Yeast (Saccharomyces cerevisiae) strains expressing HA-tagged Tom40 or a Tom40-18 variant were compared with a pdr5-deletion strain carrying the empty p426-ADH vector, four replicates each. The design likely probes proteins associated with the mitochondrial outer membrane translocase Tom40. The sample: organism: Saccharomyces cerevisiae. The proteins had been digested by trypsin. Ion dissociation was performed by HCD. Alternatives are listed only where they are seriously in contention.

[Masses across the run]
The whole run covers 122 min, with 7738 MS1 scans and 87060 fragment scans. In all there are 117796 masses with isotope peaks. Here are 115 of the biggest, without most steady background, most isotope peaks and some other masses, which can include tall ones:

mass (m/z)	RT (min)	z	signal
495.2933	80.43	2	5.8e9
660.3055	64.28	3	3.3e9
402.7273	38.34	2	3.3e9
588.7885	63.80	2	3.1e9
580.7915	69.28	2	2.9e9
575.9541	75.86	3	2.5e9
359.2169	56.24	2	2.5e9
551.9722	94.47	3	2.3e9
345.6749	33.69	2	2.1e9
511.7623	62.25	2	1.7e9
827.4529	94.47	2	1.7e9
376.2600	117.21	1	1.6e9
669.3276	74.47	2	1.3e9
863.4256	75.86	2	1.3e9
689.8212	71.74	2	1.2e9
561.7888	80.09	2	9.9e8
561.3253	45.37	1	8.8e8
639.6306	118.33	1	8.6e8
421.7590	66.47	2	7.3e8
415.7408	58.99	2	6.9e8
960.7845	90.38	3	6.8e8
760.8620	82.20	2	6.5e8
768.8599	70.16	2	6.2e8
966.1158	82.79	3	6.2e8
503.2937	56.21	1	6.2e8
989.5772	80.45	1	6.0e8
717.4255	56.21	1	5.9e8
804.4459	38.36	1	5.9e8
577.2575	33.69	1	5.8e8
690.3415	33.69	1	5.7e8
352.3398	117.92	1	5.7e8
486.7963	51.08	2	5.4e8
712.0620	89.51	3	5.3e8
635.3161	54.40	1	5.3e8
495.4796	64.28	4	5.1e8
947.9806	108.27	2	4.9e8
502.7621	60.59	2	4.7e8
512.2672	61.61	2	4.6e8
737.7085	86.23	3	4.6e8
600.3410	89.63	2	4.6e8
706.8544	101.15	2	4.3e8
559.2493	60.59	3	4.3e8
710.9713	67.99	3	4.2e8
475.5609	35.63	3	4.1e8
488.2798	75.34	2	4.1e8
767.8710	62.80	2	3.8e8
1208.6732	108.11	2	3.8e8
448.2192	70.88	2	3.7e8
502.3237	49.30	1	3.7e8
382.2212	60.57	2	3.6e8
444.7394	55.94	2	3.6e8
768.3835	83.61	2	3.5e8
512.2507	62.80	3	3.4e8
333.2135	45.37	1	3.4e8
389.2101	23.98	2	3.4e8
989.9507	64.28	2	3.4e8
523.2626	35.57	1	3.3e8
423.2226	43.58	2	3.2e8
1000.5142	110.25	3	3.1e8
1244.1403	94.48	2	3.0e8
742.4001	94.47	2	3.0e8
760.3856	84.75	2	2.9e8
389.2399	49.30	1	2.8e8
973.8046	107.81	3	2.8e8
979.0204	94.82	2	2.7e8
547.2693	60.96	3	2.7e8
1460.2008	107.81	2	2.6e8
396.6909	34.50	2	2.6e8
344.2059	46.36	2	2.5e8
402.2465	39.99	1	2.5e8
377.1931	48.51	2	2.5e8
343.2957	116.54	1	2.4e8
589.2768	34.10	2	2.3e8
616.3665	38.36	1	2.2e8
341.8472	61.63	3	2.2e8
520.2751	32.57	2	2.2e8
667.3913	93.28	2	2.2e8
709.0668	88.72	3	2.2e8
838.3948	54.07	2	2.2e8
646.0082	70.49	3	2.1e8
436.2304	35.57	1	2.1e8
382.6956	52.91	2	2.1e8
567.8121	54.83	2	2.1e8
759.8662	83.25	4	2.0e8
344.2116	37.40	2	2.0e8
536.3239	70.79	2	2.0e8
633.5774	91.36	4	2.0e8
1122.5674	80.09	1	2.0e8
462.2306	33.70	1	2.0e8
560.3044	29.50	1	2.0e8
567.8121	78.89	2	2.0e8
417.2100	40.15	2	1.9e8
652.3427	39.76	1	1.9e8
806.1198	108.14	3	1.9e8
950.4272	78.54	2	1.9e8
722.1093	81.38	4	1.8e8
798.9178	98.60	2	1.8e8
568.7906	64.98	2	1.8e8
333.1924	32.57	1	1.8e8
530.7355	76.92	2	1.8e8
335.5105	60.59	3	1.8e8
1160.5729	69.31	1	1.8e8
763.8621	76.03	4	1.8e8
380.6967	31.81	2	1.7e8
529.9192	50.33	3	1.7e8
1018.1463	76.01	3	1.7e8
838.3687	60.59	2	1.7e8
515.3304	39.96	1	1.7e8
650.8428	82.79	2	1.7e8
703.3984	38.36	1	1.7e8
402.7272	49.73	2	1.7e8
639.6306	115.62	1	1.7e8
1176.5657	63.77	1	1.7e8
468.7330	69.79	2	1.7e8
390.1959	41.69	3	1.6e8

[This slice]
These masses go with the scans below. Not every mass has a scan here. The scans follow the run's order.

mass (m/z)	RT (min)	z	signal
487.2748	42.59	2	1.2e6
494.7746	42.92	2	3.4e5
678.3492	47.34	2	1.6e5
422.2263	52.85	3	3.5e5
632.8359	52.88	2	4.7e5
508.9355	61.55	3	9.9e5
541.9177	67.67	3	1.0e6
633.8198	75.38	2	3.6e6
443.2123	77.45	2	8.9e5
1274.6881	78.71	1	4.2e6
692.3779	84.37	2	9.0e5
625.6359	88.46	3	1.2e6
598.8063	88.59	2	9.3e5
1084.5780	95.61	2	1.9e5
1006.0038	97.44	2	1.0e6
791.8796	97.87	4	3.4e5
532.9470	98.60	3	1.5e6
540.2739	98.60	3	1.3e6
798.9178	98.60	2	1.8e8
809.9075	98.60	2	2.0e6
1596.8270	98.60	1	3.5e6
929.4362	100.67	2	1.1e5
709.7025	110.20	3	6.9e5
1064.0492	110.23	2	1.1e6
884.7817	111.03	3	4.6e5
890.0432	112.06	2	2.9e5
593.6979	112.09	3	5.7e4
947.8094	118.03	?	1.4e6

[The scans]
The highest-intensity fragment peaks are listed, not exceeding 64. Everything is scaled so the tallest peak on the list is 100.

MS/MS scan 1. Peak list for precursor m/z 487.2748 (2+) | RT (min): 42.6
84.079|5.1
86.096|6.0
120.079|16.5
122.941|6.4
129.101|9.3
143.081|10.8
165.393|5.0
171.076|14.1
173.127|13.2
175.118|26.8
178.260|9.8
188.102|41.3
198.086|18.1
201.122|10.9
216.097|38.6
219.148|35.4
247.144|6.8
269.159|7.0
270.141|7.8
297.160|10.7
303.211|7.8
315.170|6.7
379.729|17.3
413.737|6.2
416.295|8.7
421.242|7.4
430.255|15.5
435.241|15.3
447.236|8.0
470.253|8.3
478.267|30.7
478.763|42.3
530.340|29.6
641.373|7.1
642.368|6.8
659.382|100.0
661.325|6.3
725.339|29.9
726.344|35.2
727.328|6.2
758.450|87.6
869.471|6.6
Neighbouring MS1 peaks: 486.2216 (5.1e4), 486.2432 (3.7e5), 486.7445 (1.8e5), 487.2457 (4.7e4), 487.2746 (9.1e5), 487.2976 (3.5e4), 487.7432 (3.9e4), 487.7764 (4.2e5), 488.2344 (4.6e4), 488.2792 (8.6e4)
Assignment: NTVENLKR
Estimated probability: 99%
Peak annotations: 84.079: immonium K-NH3 | 86.096: immonium L/I | 173.127: int(TV-CO) | 175.118: y1 | 188.102: a2 | 198.086: b2-H2O | 201.122: int(TV) | 216.097: b2 | 297.160: b3-H2O | 303.211: y2 | 315.170: b3 | 379.729: y6²⁺ | 416.295: y3 | 421.242: y7-H2O²⁺ | 430.255: y7²⁺ | 478.267: prec-H2O²⁺ | 478.763: prec-NH3²⁺ | 530.340: y4 | 641.373: y5-H2O | 642.368: y5-NH3 | 659.382: y5 | 758.450: y6

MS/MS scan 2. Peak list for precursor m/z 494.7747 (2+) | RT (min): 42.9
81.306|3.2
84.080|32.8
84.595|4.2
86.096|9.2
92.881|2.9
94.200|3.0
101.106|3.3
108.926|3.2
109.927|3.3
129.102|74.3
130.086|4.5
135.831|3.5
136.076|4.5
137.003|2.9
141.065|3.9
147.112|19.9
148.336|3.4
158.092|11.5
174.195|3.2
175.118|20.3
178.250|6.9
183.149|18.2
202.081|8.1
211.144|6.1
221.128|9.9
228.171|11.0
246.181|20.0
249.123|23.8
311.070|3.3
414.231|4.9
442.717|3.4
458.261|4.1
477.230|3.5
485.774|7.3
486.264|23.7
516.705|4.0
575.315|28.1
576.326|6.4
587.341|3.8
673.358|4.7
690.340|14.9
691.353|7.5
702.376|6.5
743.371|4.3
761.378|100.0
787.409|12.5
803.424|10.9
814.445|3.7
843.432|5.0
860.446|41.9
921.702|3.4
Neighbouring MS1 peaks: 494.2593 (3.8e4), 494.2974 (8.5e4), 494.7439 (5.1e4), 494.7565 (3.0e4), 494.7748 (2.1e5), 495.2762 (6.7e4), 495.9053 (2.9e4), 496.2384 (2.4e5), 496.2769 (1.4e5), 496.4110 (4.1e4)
Assignment: KVADGTLER
Estimated probability: 99%
Peak annotations: 84.080: immonium K-NH3 | 86.096: immonium L/I | 101.106: a1 | 158.092: y1-NH3 | 175.118: y1 | 211.144: b2-NH3 | 228.171: b2 | 414.231: b4 | 485.774: prec-H2O²⁺ | 486.264: prec-NH3²⁺ | 575.315: y5 | 690.340: y6 | 743.371: y7-H2O | 761.378: y7 | 860.446: y8

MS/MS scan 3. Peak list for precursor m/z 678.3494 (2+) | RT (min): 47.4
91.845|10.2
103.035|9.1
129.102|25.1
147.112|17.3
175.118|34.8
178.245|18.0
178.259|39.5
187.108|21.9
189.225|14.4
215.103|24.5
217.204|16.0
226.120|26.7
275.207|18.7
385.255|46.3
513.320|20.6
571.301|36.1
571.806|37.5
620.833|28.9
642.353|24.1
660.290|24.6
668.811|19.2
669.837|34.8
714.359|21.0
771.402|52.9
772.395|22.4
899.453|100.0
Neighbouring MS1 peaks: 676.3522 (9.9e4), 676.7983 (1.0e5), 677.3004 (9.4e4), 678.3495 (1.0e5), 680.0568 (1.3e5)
Assignment: DVNKQEEQPLR
Estimated probability: 99%
Peak annotations: 175.118: y1 | 187.108: a2 | 215.103: b2 | 226.120: int(QP) | 385.255: y3 | 513.320: y4 | 571.301: y9²⁺ | 571.806: y9²⁺ isotope | 620.833: y10²⁺ | 642.353: y5 | 669.837: prec-NH3²⁺ | 771.402: y6 | 899.453: y7

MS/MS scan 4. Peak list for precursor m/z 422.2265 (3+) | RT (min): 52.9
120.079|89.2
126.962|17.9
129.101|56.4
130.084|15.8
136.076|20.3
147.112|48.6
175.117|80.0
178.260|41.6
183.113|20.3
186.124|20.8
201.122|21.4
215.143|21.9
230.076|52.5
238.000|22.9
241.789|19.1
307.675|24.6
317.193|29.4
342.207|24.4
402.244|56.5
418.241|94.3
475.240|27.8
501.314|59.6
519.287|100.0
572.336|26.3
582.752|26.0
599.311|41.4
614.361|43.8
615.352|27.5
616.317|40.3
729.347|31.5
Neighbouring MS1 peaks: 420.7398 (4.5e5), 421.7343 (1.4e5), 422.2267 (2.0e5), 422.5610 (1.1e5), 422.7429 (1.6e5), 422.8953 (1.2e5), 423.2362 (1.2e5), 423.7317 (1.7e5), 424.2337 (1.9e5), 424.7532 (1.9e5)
Assignment: KNVQEFTTAAR
Estimated probability: 99%
Peak annotations: 120.079: immonium F | 175.117: y1 | 317.193: y3 | 342.207: b3 | 418.241: y4 | 519.287: y5 | 599.311: b5 | 729.347: b6-NH3

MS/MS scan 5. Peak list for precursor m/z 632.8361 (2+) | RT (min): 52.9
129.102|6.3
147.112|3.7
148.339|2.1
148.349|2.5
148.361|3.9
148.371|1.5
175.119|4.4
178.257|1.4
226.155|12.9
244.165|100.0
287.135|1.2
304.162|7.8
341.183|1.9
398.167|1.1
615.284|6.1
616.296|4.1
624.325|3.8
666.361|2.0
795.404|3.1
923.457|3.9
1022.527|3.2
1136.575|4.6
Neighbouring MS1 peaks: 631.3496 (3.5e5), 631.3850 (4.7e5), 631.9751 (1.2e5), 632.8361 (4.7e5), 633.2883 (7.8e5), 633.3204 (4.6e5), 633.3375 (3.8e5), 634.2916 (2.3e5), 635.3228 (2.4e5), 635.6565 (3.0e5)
Assignment: KNVQEFTTAAR
Estimated probability: 90%
Peak annotations: 175.119: y1 | 624.325: prec-NH3²⁺ | 666.361: y6 | 795.404: y7 | 923.457: y8 | 1022.527: y9 | 1136.575: y10

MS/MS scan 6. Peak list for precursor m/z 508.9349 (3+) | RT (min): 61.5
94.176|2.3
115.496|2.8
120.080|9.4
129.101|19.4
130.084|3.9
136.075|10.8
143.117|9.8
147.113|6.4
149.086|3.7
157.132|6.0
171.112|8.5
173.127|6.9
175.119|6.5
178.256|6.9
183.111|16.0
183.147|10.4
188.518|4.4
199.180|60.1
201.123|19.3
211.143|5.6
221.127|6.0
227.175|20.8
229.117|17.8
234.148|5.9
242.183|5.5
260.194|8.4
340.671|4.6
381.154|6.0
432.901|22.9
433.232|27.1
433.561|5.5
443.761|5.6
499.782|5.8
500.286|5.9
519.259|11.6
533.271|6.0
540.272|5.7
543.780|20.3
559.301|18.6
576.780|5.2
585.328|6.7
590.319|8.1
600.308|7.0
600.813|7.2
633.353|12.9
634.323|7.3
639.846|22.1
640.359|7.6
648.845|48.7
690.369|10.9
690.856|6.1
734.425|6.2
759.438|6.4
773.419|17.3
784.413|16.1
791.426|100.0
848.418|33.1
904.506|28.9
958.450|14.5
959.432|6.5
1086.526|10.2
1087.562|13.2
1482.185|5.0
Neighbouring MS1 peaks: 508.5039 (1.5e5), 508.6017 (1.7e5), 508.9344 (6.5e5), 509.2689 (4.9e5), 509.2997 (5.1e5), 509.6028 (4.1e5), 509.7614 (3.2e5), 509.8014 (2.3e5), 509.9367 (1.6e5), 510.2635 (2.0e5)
Assignment: LDPLKEEDSTHLK
Estimated probability: 99%
Peak annotations: 129.101: y1-H2O | 130.084: y1-NH3 | 147.113: y1 | 201.123: a2 | 229.117: b2 | 242.183: y2-H2O | 260.194: y2 | 543.780: y9²⁺ | 585.328: y5 | 600.308: y10²⁺ | 600.813: y10²⁺ isotope | 639.846: y11-H2O²⁺ | 648.845: y11²⁺ | 958.450: y8 | 1086.526: y9

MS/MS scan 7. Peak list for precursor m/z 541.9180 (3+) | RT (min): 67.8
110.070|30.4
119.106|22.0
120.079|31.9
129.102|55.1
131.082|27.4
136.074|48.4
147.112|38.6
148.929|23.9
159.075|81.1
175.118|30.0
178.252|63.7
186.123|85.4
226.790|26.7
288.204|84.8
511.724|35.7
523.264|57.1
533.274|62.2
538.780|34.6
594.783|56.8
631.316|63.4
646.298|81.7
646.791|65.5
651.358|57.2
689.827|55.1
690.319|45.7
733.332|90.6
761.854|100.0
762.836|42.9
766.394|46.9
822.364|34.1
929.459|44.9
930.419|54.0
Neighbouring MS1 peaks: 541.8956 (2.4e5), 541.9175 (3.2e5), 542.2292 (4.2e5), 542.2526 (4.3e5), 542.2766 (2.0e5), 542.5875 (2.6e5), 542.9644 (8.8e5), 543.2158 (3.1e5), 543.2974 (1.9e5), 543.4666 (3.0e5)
Assignment: TGSSSQFYDKFNSR
Estimated probability: 99%
Peak annotations: 120.079: immonium F | 131.082: a2 | 136.074: immonium Y | 159.075: b2 | 175.118: y1 | 523.264: y4 | 646.298: y10²⁺ | 651.358: y5 | 689.827: y11²⁺ | 733.332: y12²⁺ | 761.854: y13²⁺ | 766.394: y6 | 929.459: y7

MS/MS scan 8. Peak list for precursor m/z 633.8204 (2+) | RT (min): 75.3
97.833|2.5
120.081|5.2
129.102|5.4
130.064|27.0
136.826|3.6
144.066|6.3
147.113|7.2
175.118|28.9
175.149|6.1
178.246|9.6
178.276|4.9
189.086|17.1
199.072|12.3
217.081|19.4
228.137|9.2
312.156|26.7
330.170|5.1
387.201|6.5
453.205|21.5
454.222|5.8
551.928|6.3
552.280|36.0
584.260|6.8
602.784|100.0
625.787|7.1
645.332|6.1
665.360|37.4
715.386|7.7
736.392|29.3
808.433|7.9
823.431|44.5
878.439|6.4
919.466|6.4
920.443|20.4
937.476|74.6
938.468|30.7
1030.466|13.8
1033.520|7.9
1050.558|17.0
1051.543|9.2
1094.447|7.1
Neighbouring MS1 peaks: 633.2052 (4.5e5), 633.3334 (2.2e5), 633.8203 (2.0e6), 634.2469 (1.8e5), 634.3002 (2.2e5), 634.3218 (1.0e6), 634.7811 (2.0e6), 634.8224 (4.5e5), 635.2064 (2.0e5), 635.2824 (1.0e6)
Assignment: DTLNSAIVYDR
Estimated probability: 99%
Peak annotations: 175.118: y1 | 189.086: a2 | 199.072: b2-H2O | 217.081: b2 | 312.156: b3-H2O | 330.170: b3 | 453.205: y3 | 552.280: y4 | 584.260: b6-H2O | 665.360: y5 | 736.392: y6 | 823.431: y7 | 919.466: y8-H2O | 920.443: y8-NH3 | 937.476: y8 | 1033.520: y9-NH3 | 1050.558: y9

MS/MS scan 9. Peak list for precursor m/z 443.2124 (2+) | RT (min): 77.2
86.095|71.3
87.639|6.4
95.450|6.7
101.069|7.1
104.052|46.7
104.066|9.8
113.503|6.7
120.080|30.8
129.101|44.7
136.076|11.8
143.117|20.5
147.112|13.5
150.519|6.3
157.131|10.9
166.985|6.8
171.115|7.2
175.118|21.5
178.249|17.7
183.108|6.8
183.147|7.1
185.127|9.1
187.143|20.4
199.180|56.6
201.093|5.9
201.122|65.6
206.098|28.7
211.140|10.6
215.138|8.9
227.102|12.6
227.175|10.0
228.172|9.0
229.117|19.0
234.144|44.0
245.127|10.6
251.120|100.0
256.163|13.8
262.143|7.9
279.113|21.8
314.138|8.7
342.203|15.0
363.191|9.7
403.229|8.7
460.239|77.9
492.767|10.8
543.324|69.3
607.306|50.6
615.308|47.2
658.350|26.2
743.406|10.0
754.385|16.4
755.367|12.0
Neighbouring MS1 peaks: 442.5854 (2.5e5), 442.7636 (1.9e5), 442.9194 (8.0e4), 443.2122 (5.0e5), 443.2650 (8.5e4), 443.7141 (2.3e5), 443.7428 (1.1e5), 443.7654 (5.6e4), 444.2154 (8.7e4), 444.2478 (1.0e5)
Assignment: MFFPESK
Estimated probability: 99%
Peak annotations: 104.052: immonium M | 120.080: immonium F | 129.101: y1-H2O | 147.112: y1 | 234.144: y2 | 251.120: a2 | 279.113: b2 | 363.191: y3 | 460.239: y4 | 607.306: y5 | 754.385: y6

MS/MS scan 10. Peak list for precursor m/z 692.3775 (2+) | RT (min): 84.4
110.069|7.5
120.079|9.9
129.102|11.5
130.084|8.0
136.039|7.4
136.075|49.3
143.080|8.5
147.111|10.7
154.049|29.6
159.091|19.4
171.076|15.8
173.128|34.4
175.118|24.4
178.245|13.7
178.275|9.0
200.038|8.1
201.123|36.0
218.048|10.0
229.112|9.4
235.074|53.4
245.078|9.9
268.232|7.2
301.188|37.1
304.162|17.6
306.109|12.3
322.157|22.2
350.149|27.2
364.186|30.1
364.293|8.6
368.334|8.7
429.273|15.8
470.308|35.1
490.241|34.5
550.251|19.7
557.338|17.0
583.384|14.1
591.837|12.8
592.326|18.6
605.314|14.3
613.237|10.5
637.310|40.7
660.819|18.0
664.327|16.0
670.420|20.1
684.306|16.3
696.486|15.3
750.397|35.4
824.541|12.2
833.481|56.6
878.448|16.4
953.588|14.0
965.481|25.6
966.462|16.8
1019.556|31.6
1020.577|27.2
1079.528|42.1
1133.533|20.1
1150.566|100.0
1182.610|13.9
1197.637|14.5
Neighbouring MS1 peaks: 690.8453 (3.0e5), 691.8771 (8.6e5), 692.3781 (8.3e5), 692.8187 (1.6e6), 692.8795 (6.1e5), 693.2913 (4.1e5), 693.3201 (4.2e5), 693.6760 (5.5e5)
Assignment: VSDEEQLLPVVR
Estimated probability: 90%
Peak annotations: 175.118: y1 | 470.308: y4 | 583.384: y5 | 696.486: y6 | 824.541: y7 | 953.588: y8 | 1197.637: y10
Another precursor seems to contribute: SM[+15.9949]ANSQLFWER (2+), giving 235.074: b2 | 304.162: y2 | 306.109: b3 | 490.241: y3 | 637.310: y4 | 750.397: y5 | 878.448: y6 | 965.481: y7 | 1079.528: y8 | 1150.566: y9

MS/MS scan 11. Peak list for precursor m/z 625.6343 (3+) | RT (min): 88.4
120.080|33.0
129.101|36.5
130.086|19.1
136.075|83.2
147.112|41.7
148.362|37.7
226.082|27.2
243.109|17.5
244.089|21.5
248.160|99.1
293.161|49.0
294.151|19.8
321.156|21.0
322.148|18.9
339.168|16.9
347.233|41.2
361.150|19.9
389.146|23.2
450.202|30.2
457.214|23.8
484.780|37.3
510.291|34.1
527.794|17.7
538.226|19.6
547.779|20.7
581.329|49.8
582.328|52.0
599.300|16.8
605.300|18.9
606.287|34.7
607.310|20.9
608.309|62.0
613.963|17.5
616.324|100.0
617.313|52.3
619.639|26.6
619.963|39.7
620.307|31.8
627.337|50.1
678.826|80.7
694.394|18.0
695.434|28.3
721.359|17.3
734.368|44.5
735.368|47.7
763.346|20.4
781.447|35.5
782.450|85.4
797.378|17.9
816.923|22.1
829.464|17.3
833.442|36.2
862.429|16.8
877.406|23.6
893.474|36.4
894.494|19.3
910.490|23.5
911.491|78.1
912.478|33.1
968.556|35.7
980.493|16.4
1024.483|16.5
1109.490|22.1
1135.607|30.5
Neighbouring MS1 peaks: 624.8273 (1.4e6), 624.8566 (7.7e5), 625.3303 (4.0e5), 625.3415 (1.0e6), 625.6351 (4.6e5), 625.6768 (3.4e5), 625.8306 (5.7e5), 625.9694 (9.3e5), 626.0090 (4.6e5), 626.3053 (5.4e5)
Assignment: QNYLFDNFVKENDTK
Estimated probability: 99%
Peak annotations: 120.080: immonium F | 129.101: y1-H2O | 130.086: y1-NH3 | 136.075: immonium Y | 147.112: y1 | 226.082: b2-NH3 | 243.109: b2 | 248.160: y2 | 389.146: b3-NH3 | 547.779: y9²⁺ | 605.300: y10²⁺ | 619.639: prec-H2O³⁺ | 619.963: prec-NH3³⁺ | 678.826: y11²⁺ | 734.368: y6 | 735.368: y12²⁺ | 763.346: b6-H2O | 833.442: y7 | 980.493: y8

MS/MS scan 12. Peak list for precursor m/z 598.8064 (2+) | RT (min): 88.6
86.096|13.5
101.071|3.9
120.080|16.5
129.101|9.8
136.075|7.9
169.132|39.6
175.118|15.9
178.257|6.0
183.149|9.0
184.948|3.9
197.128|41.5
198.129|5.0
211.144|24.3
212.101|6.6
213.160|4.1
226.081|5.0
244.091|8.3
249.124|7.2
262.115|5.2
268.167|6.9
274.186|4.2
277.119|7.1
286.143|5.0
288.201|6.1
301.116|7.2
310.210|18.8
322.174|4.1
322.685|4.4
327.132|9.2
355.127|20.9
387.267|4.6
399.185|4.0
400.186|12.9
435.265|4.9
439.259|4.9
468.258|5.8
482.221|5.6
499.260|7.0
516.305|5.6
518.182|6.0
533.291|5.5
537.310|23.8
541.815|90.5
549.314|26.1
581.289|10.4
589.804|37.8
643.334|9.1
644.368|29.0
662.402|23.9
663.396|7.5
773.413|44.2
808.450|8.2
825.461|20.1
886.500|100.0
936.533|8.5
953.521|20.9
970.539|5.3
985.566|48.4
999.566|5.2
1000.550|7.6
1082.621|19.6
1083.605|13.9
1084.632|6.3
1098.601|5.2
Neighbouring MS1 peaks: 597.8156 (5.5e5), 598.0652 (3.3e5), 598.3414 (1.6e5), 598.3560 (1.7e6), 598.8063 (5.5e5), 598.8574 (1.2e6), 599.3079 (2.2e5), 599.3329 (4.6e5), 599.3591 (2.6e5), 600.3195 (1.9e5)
Assignment: QDQYLNFIR
Estimated probability: 99%
Peak annotations: 86.096: immonium L/I | 101.071: a1 | 120.080: immonium F | 136.075: immonium Y | 175.118: y1 | 226.081: b2-H2O | 244.091: b2 | 288.201: y2 | 355.127: b3-NH3 | 435.265: y3 | 518.182: b4-NH3 | 549.314: y4 | 589.804: prec-H2O²⁺ | 662.402: y5 | 808.450: y6-NH3 | 825.461: y6 | 953.521: y7

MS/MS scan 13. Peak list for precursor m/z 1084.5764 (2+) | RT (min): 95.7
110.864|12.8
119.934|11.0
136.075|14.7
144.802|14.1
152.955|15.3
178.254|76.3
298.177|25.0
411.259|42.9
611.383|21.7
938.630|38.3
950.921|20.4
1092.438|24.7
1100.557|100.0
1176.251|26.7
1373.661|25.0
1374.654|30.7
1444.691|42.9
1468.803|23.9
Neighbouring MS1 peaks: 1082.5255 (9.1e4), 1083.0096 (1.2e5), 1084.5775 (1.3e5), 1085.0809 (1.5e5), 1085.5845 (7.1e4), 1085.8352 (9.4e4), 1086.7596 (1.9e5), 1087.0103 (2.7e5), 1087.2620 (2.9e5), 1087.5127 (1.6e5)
Assignment: LPTVLSIAGTDPSGGAGIEADVK
Estimated probability: 60%
Peak annotations: 298.177: int(PTV) | 411.259: b4 | 611.383: b6 | 1100.557: y12 | 1373.661: y15 | 1374.654: y15 isotope | 1444.691: y16

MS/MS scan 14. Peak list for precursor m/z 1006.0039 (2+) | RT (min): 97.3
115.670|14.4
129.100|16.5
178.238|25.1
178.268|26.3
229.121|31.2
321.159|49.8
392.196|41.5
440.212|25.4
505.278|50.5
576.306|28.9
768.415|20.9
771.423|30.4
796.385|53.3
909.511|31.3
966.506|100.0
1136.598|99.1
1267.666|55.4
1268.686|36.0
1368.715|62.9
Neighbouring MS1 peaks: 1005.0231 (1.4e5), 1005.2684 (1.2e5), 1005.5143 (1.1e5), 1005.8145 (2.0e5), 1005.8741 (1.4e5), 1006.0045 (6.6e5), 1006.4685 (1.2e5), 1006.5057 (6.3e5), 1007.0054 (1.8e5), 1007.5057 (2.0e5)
Assignment: LDAGTNATMGIGLGYALAC[+71.0371]K
Estimated probability: 90%
Peak annotations: 229.121: b2 | 321.159: y2 | 392.196: y3 | 440.212: b5-H2O | 505.278: y4 | 576.306: y5 | 966.506: y9 | 1136.598: y11 | 1267.666: y12 | 1368.715: y13

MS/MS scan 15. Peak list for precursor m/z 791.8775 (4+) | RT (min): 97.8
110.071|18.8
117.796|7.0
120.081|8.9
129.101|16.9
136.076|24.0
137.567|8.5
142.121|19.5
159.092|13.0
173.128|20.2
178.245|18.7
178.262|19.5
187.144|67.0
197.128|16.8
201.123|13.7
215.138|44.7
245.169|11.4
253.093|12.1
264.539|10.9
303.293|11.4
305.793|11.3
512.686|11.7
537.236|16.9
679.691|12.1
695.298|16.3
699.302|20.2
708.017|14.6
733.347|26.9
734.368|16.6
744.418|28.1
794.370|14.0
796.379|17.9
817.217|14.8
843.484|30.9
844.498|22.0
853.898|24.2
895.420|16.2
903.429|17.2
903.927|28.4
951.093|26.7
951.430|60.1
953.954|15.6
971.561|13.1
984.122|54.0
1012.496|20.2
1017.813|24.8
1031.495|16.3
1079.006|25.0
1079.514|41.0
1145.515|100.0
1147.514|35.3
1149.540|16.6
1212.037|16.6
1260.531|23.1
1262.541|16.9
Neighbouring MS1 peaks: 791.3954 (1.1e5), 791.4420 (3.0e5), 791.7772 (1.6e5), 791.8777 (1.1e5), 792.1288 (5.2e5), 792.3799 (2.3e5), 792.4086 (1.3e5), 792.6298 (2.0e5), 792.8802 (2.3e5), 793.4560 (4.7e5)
Assignment: ITVDEALEHPYLSIWHDPADEPVC[+71.0371]SEK
Estimated probability: 90%
Peak annotations: 110.071: immonium H | 129.101: y1-H2O | 136.076: immonium Y | 159.092: immonium W | 173.128: int(TV-CO) | 187.144: a2 | 197.128: b2-H2O | 201.123: int(TV) | 215.138: b2 | 253.093: int(HD) | 537.236: y4 | 699.302: y12²⁺ | 733.347: y6 | 951.093: y24³⁺ | 951.430: y24³⁺ isotope | 984.122: y25³⁺ | 1017.813: y26³⁺ | 1079.006: y18²⁺ | 1079.514: y18²⁺ isotope | 1145.515: y10 | 1147.514: y19²⁺ | 1212.037: y20²⁺ | 1260.531: y11

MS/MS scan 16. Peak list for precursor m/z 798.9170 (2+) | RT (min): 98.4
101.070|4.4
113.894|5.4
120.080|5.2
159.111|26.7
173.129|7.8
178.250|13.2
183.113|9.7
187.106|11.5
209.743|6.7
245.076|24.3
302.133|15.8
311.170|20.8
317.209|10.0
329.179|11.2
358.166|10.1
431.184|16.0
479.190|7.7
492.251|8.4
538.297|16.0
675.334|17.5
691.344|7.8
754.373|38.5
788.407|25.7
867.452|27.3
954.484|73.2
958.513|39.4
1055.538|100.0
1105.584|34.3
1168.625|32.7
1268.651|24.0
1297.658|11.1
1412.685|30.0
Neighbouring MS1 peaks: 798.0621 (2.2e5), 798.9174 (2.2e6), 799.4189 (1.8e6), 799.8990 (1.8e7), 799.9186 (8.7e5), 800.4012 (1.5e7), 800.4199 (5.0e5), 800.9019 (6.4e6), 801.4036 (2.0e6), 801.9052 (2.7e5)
Assignment: VTQYFGLLNEDLGK
Estimated probability: 90%
Peak annotations: 101.070: immonium Q | 120.080: immonium F | 173.129: a2 | 183.113: b2-H2O | 187.106: y2-NH3 | 311.170: b3-H2O | 329.179: b3 | 492.251: b4 | 675.334: y6 | 788.407: y7 | 958.513: y9 | 1105.584: y10 | 1268.651: y11

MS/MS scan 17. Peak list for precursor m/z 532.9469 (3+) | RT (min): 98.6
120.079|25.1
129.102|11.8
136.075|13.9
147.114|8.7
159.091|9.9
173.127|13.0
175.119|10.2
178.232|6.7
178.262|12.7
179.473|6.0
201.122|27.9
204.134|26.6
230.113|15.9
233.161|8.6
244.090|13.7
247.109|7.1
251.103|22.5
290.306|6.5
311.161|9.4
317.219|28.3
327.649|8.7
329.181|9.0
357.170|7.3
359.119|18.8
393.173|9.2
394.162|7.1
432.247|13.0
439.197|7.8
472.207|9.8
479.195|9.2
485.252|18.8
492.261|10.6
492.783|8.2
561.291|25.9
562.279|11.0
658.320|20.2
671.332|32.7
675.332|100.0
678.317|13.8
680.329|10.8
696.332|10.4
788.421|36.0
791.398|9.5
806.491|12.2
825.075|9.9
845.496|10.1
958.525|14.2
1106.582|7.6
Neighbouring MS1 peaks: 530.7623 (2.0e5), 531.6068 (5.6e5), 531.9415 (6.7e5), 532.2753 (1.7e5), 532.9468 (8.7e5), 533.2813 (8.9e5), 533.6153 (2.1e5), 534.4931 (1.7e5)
Same neutral mass as scan 16, in a different charge state and at about the same time. Shared peaks include scan 16's b3, y6, y7 and y9.
Assignment: VTQYFGLLNEDLGK
Estimated probability: 99%
Peak annotations: 120.079: immonium F | 129.102: y1-H2O | 136.075: immonium Y | 147.114: y1 | 173.127: a2 | 201.122: b2 | 204.134: y2 | 230.113: int(TQ) | 317.219: y3 | 329.181: b3 | 359.119: int(NED) | 432.247: y4 | 439.197: int(QYF) | 472.207: int(LNED) | 561.291: y5 | 675.332: y6 | 678.317: b6-H2O | 696.332: b6 | 788.421: y7 | 791.398: b7-H2O | 958.525: y9

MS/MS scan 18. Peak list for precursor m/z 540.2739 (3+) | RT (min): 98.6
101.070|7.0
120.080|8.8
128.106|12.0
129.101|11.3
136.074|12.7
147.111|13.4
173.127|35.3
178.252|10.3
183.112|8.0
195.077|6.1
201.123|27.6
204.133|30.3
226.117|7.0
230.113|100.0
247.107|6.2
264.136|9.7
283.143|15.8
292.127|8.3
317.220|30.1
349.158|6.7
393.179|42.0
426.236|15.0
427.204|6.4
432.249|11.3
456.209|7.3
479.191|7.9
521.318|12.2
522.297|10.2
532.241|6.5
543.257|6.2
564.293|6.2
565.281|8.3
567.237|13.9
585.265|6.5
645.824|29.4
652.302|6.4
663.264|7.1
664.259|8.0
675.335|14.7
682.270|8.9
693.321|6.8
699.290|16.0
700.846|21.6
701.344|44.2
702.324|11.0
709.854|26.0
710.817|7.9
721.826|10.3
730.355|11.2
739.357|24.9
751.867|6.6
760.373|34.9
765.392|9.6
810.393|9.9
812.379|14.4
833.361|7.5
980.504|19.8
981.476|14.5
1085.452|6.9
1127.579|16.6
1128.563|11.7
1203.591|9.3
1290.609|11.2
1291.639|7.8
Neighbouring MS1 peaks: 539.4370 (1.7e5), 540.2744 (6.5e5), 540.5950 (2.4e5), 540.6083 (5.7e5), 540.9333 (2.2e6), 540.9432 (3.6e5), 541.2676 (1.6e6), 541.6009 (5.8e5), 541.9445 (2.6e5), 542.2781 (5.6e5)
Compared with scan 16, the neutral mass is about 21.98 Da heavier. Moved by the same mass: scan 16's y7 to 810.393, y9 to 980.504, y10 to 1127.579, y11 to 1290.609.
Assignment: VTQYFGLLNEDLGK, carrying a sodium ion in place of a proton (+21.982 Da) at an undetermined site
Estimated probability: 90%
Peak annotations: 101.070: immonium Q | 120.080: immonium F | 129.101: y1-H2O | 136.074: immonium Y | 147.111: y1 | 173.127: a2 | 183.112: b2-H2O | 201.123: b2 | 204.133: y2 | 230.113: int(TQ) | 264.136: int(QY-CO) | 292.127: int(QY) | 317.220: y3 | 349.158: y6²⁺ | 393.179: int(TQY) | 432.249: y4 | 564.293: y10²⁺ | 645.824: y11²⁺ | 700.846: y12-H2O²⁺ | 701.344: y12-NH3²⁺ | 709.854: y12²⁺ | 751.867: y13-NH3²⁺ | 760.373: y13²⁺ | 810.393: y7 | 980.504: y9 | 1127.579: y10 | 1290.609: y11

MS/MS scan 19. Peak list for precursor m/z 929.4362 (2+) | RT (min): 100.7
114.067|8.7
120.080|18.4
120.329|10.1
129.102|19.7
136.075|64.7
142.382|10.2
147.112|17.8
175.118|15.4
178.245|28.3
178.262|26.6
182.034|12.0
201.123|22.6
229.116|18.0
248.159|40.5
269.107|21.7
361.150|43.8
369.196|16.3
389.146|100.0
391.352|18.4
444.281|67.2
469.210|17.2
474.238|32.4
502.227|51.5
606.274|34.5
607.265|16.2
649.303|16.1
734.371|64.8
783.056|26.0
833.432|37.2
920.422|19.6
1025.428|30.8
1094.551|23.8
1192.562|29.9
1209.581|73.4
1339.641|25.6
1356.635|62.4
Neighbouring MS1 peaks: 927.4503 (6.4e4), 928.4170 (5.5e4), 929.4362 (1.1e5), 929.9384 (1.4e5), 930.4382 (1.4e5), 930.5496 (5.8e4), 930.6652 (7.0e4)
Compared with scan 11, this peptide measures about 17.02 Da lighter. Recurring here: scan 11's y1, y2, y6 and y7.
Assignment: [-17.0265]-QNYLFDNFVKENDTK
Estimated probability: 99%
Peak annotations: 120.080: immonium F | 129.102: y1-H2O | 136.075: immonium Y | 147.112: y1 | 248.159: y2 | 361.150: a3 | 389.146: b3 | 502.227: b4 | 606.274: y5 | 649.303: b5 | 734.371: y6 | 833.432: y7 | 920.422: prec-H2O²⁺ | 1025.428: b8 | 1094.551: y9 | 1192.562: y10-NH3 | 1209.581: y10 | 1339.641: y11-NH3 | 1356.635: y11

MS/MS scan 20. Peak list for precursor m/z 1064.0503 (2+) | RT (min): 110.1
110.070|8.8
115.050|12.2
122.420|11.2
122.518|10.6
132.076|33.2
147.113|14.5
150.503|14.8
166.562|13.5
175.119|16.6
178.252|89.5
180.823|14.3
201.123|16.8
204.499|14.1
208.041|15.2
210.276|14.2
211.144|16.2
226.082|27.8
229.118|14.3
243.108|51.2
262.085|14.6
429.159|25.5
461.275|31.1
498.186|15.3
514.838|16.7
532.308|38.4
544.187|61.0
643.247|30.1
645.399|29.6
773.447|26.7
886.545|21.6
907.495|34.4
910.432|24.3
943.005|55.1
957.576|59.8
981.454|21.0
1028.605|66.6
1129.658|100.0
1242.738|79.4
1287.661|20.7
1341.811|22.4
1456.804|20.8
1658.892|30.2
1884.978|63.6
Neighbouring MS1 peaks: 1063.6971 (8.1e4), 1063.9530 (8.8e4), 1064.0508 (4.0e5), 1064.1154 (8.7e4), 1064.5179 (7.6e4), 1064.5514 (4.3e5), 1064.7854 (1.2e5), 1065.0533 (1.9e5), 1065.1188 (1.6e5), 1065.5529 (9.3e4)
Assignment: NQPESDDVLTAALQLASNLK
Estimated probability: 99%
Peak annotations: 147.113: y1 | 226.082: b2-NH3 | 243.108: b2 | 429.159: int(PESD) | 461.275: y4 | 532.308: y5 | 544.187: int(PESDD) | 645.399: y6 | 773.447: y7 | 886.545: y8 | 943.005: y18²⁺ | 957.576: y9 | 1028.605: y10 | 1129.658: y11 | 1242.738: y12 | 1341.811: y13 | 1658.892: y16 | 1884.978: y18

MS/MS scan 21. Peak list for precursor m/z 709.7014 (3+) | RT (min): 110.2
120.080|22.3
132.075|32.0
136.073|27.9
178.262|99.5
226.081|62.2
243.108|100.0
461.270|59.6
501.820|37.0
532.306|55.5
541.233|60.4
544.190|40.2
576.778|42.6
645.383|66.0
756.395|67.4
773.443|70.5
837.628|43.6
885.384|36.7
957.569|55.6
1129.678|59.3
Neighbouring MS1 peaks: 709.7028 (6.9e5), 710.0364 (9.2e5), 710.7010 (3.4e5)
Same neutral mass as scan 20, at another charge and at about the same time. Recurring here: scan 20's b2, y4, y5, y6, y7 and y9.
Assignment: NQPESDDVLTAALQLASNLK
Estimated probability: 90%
Peak annotations: 226.081: b2-NH3 | 243.108: b2 | 461.270: y4 | 532.306: y5 | 645.383: y6 | 773.443: y7 | 957.569: y9

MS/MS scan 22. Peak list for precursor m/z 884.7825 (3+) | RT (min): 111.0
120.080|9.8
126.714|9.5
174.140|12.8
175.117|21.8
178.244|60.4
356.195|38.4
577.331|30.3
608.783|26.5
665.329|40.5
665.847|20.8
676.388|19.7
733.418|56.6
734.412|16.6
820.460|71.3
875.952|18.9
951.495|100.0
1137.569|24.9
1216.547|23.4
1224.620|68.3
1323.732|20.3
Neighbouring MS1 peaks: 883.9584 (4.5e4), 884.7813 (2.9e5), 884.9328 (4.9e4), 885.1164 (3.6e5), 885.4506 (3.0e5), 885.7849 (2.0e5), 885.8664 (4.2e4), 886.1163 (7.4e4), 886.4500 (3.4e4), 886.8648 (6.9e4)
Assignment: LNQPSYGDLNNLVSSVMSGVTTSLR
Estimated probability: 90%
Peak annotations: 175.117: y1 | 356.195: b3 | 577.331: y5 | 676.388: y6 | 733.418: y7 | 820.460: y8 | 951.495: y9 | 1216.547: b11 | 1224.620: y12

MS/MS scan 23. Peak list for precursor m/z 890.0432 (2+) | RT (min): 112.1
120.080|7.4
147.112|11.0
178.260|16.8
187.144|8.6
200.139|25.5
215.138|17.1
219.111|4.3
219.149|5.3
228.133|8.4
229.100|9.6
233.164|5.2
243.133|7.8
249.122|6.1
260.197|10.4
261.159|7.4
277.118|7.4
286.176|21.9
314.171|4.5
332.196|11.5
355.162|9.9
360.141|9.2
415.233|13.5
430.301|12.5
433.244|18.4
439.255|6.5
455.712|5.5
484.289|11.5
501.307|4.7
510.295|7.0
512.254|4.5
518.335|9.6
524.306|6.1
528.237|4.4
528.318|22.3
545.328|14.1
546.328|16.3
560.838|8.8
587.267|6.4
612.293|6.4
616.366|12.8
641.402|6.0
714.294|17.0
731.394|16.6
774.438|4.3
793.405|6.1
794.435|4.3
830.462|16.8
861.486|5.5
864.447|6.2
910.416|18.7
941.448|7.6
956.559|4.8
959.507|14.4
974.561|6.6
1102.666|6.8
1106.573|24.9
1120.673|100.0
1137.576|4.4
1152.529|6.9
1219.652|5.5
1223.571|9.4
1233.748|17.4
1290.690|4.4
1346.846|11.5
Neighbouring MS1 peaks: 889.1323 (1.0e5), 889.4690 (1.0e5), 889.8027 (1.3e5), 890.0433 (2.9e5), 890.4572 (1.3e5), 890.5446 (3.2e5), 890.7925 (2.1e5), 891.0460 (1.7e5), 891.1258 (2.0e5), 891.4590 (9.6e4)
Assignment: TLAFLIPAIELLHSLK
Estimated probability: 99%
Peak annotations: 120.080: immonium F | 147.112: y1 | 187.144: a2 | 215.138: b2 | 219.111: int(AF) | 233.164: int(FL-CO) | 243.133: int(IE) | 260.197: y2 | 261.159: int(FL) | 286.176: b3 | 314.171: int(AIE) | 332.196: int(LAF) | 415.233: b4-H2O | 433.244: b4 | 484.289: y4 | 518.335: a5 | 524.306: int(PAIEL) | 528.318: b5-H2O | 546.328: b5 | 560.838: y10²⁺ | 641.402: b6-H2O | 1102.666: y10-H2O | 1120.673: y10 | 1233.748: y11 | 1346.846: y12

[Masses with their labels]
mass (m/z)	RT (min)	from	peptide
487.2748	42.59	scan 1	NTVENLKR
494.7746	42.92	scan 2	KVADGTLER
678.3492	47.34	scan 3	DVNKQEEQPLR
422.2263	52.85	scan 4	KNVQEFTTAAR
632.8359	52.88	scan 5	KNVQEFTTAAR
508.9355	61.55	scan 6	LDPLKEEDSTHLK
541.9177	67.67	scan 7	TGSSSQFYDKFNSR
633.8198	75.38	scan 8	DTLNSAIVYDR
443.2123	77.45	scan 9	MFFPESK
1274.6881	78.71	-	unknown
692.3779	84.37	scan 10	VSDEEQLLPVVR
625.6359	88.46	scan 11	QNYLFDNFVKENDTK
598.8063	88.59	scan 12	QDQYLNFIR
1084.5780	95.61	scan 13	LPTVLSIAGTDPSGGAGIEADVK (uncertain)
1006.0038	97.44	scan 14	LDAGTNATMGIGLGYALAC[+71.0371]K
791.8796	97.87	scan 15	ITVDEALEHPYLSIWHDPADEPVC[+71.0371]SEK
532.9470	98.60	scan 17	VTQYFGLLNEDLGK
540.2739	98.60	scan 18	VTQYFGLLNEDLGK with a sodium ion in place of a proton (+21.982 Da) (unlocalised)
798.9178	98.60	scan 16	VTQYFGLLNEDLGK
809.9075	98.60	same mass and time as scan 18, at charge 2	VTQYFGLLNEDLGK, carrying a sodium ion in place of a proton (+21.982 Da) at an undetermined site
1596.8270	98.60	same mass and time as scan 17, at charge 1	VTQYFGLLNEDLGK
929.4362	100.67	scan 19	[-17.0265]-QNYLFDNFVKENDTK
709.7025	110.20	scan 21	NQPESDDVLTAALQLASNLK
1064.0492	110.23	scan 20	NQPESDDVLTAALQLASNLK
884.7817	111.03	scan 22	LNQPSYGDLNNLVSSVMSGVTTSLR
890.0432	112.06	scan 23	TLAFLIPAIELLHSLK
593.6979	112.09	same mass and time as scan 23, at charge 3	TLAFLIPAIELLHSLK
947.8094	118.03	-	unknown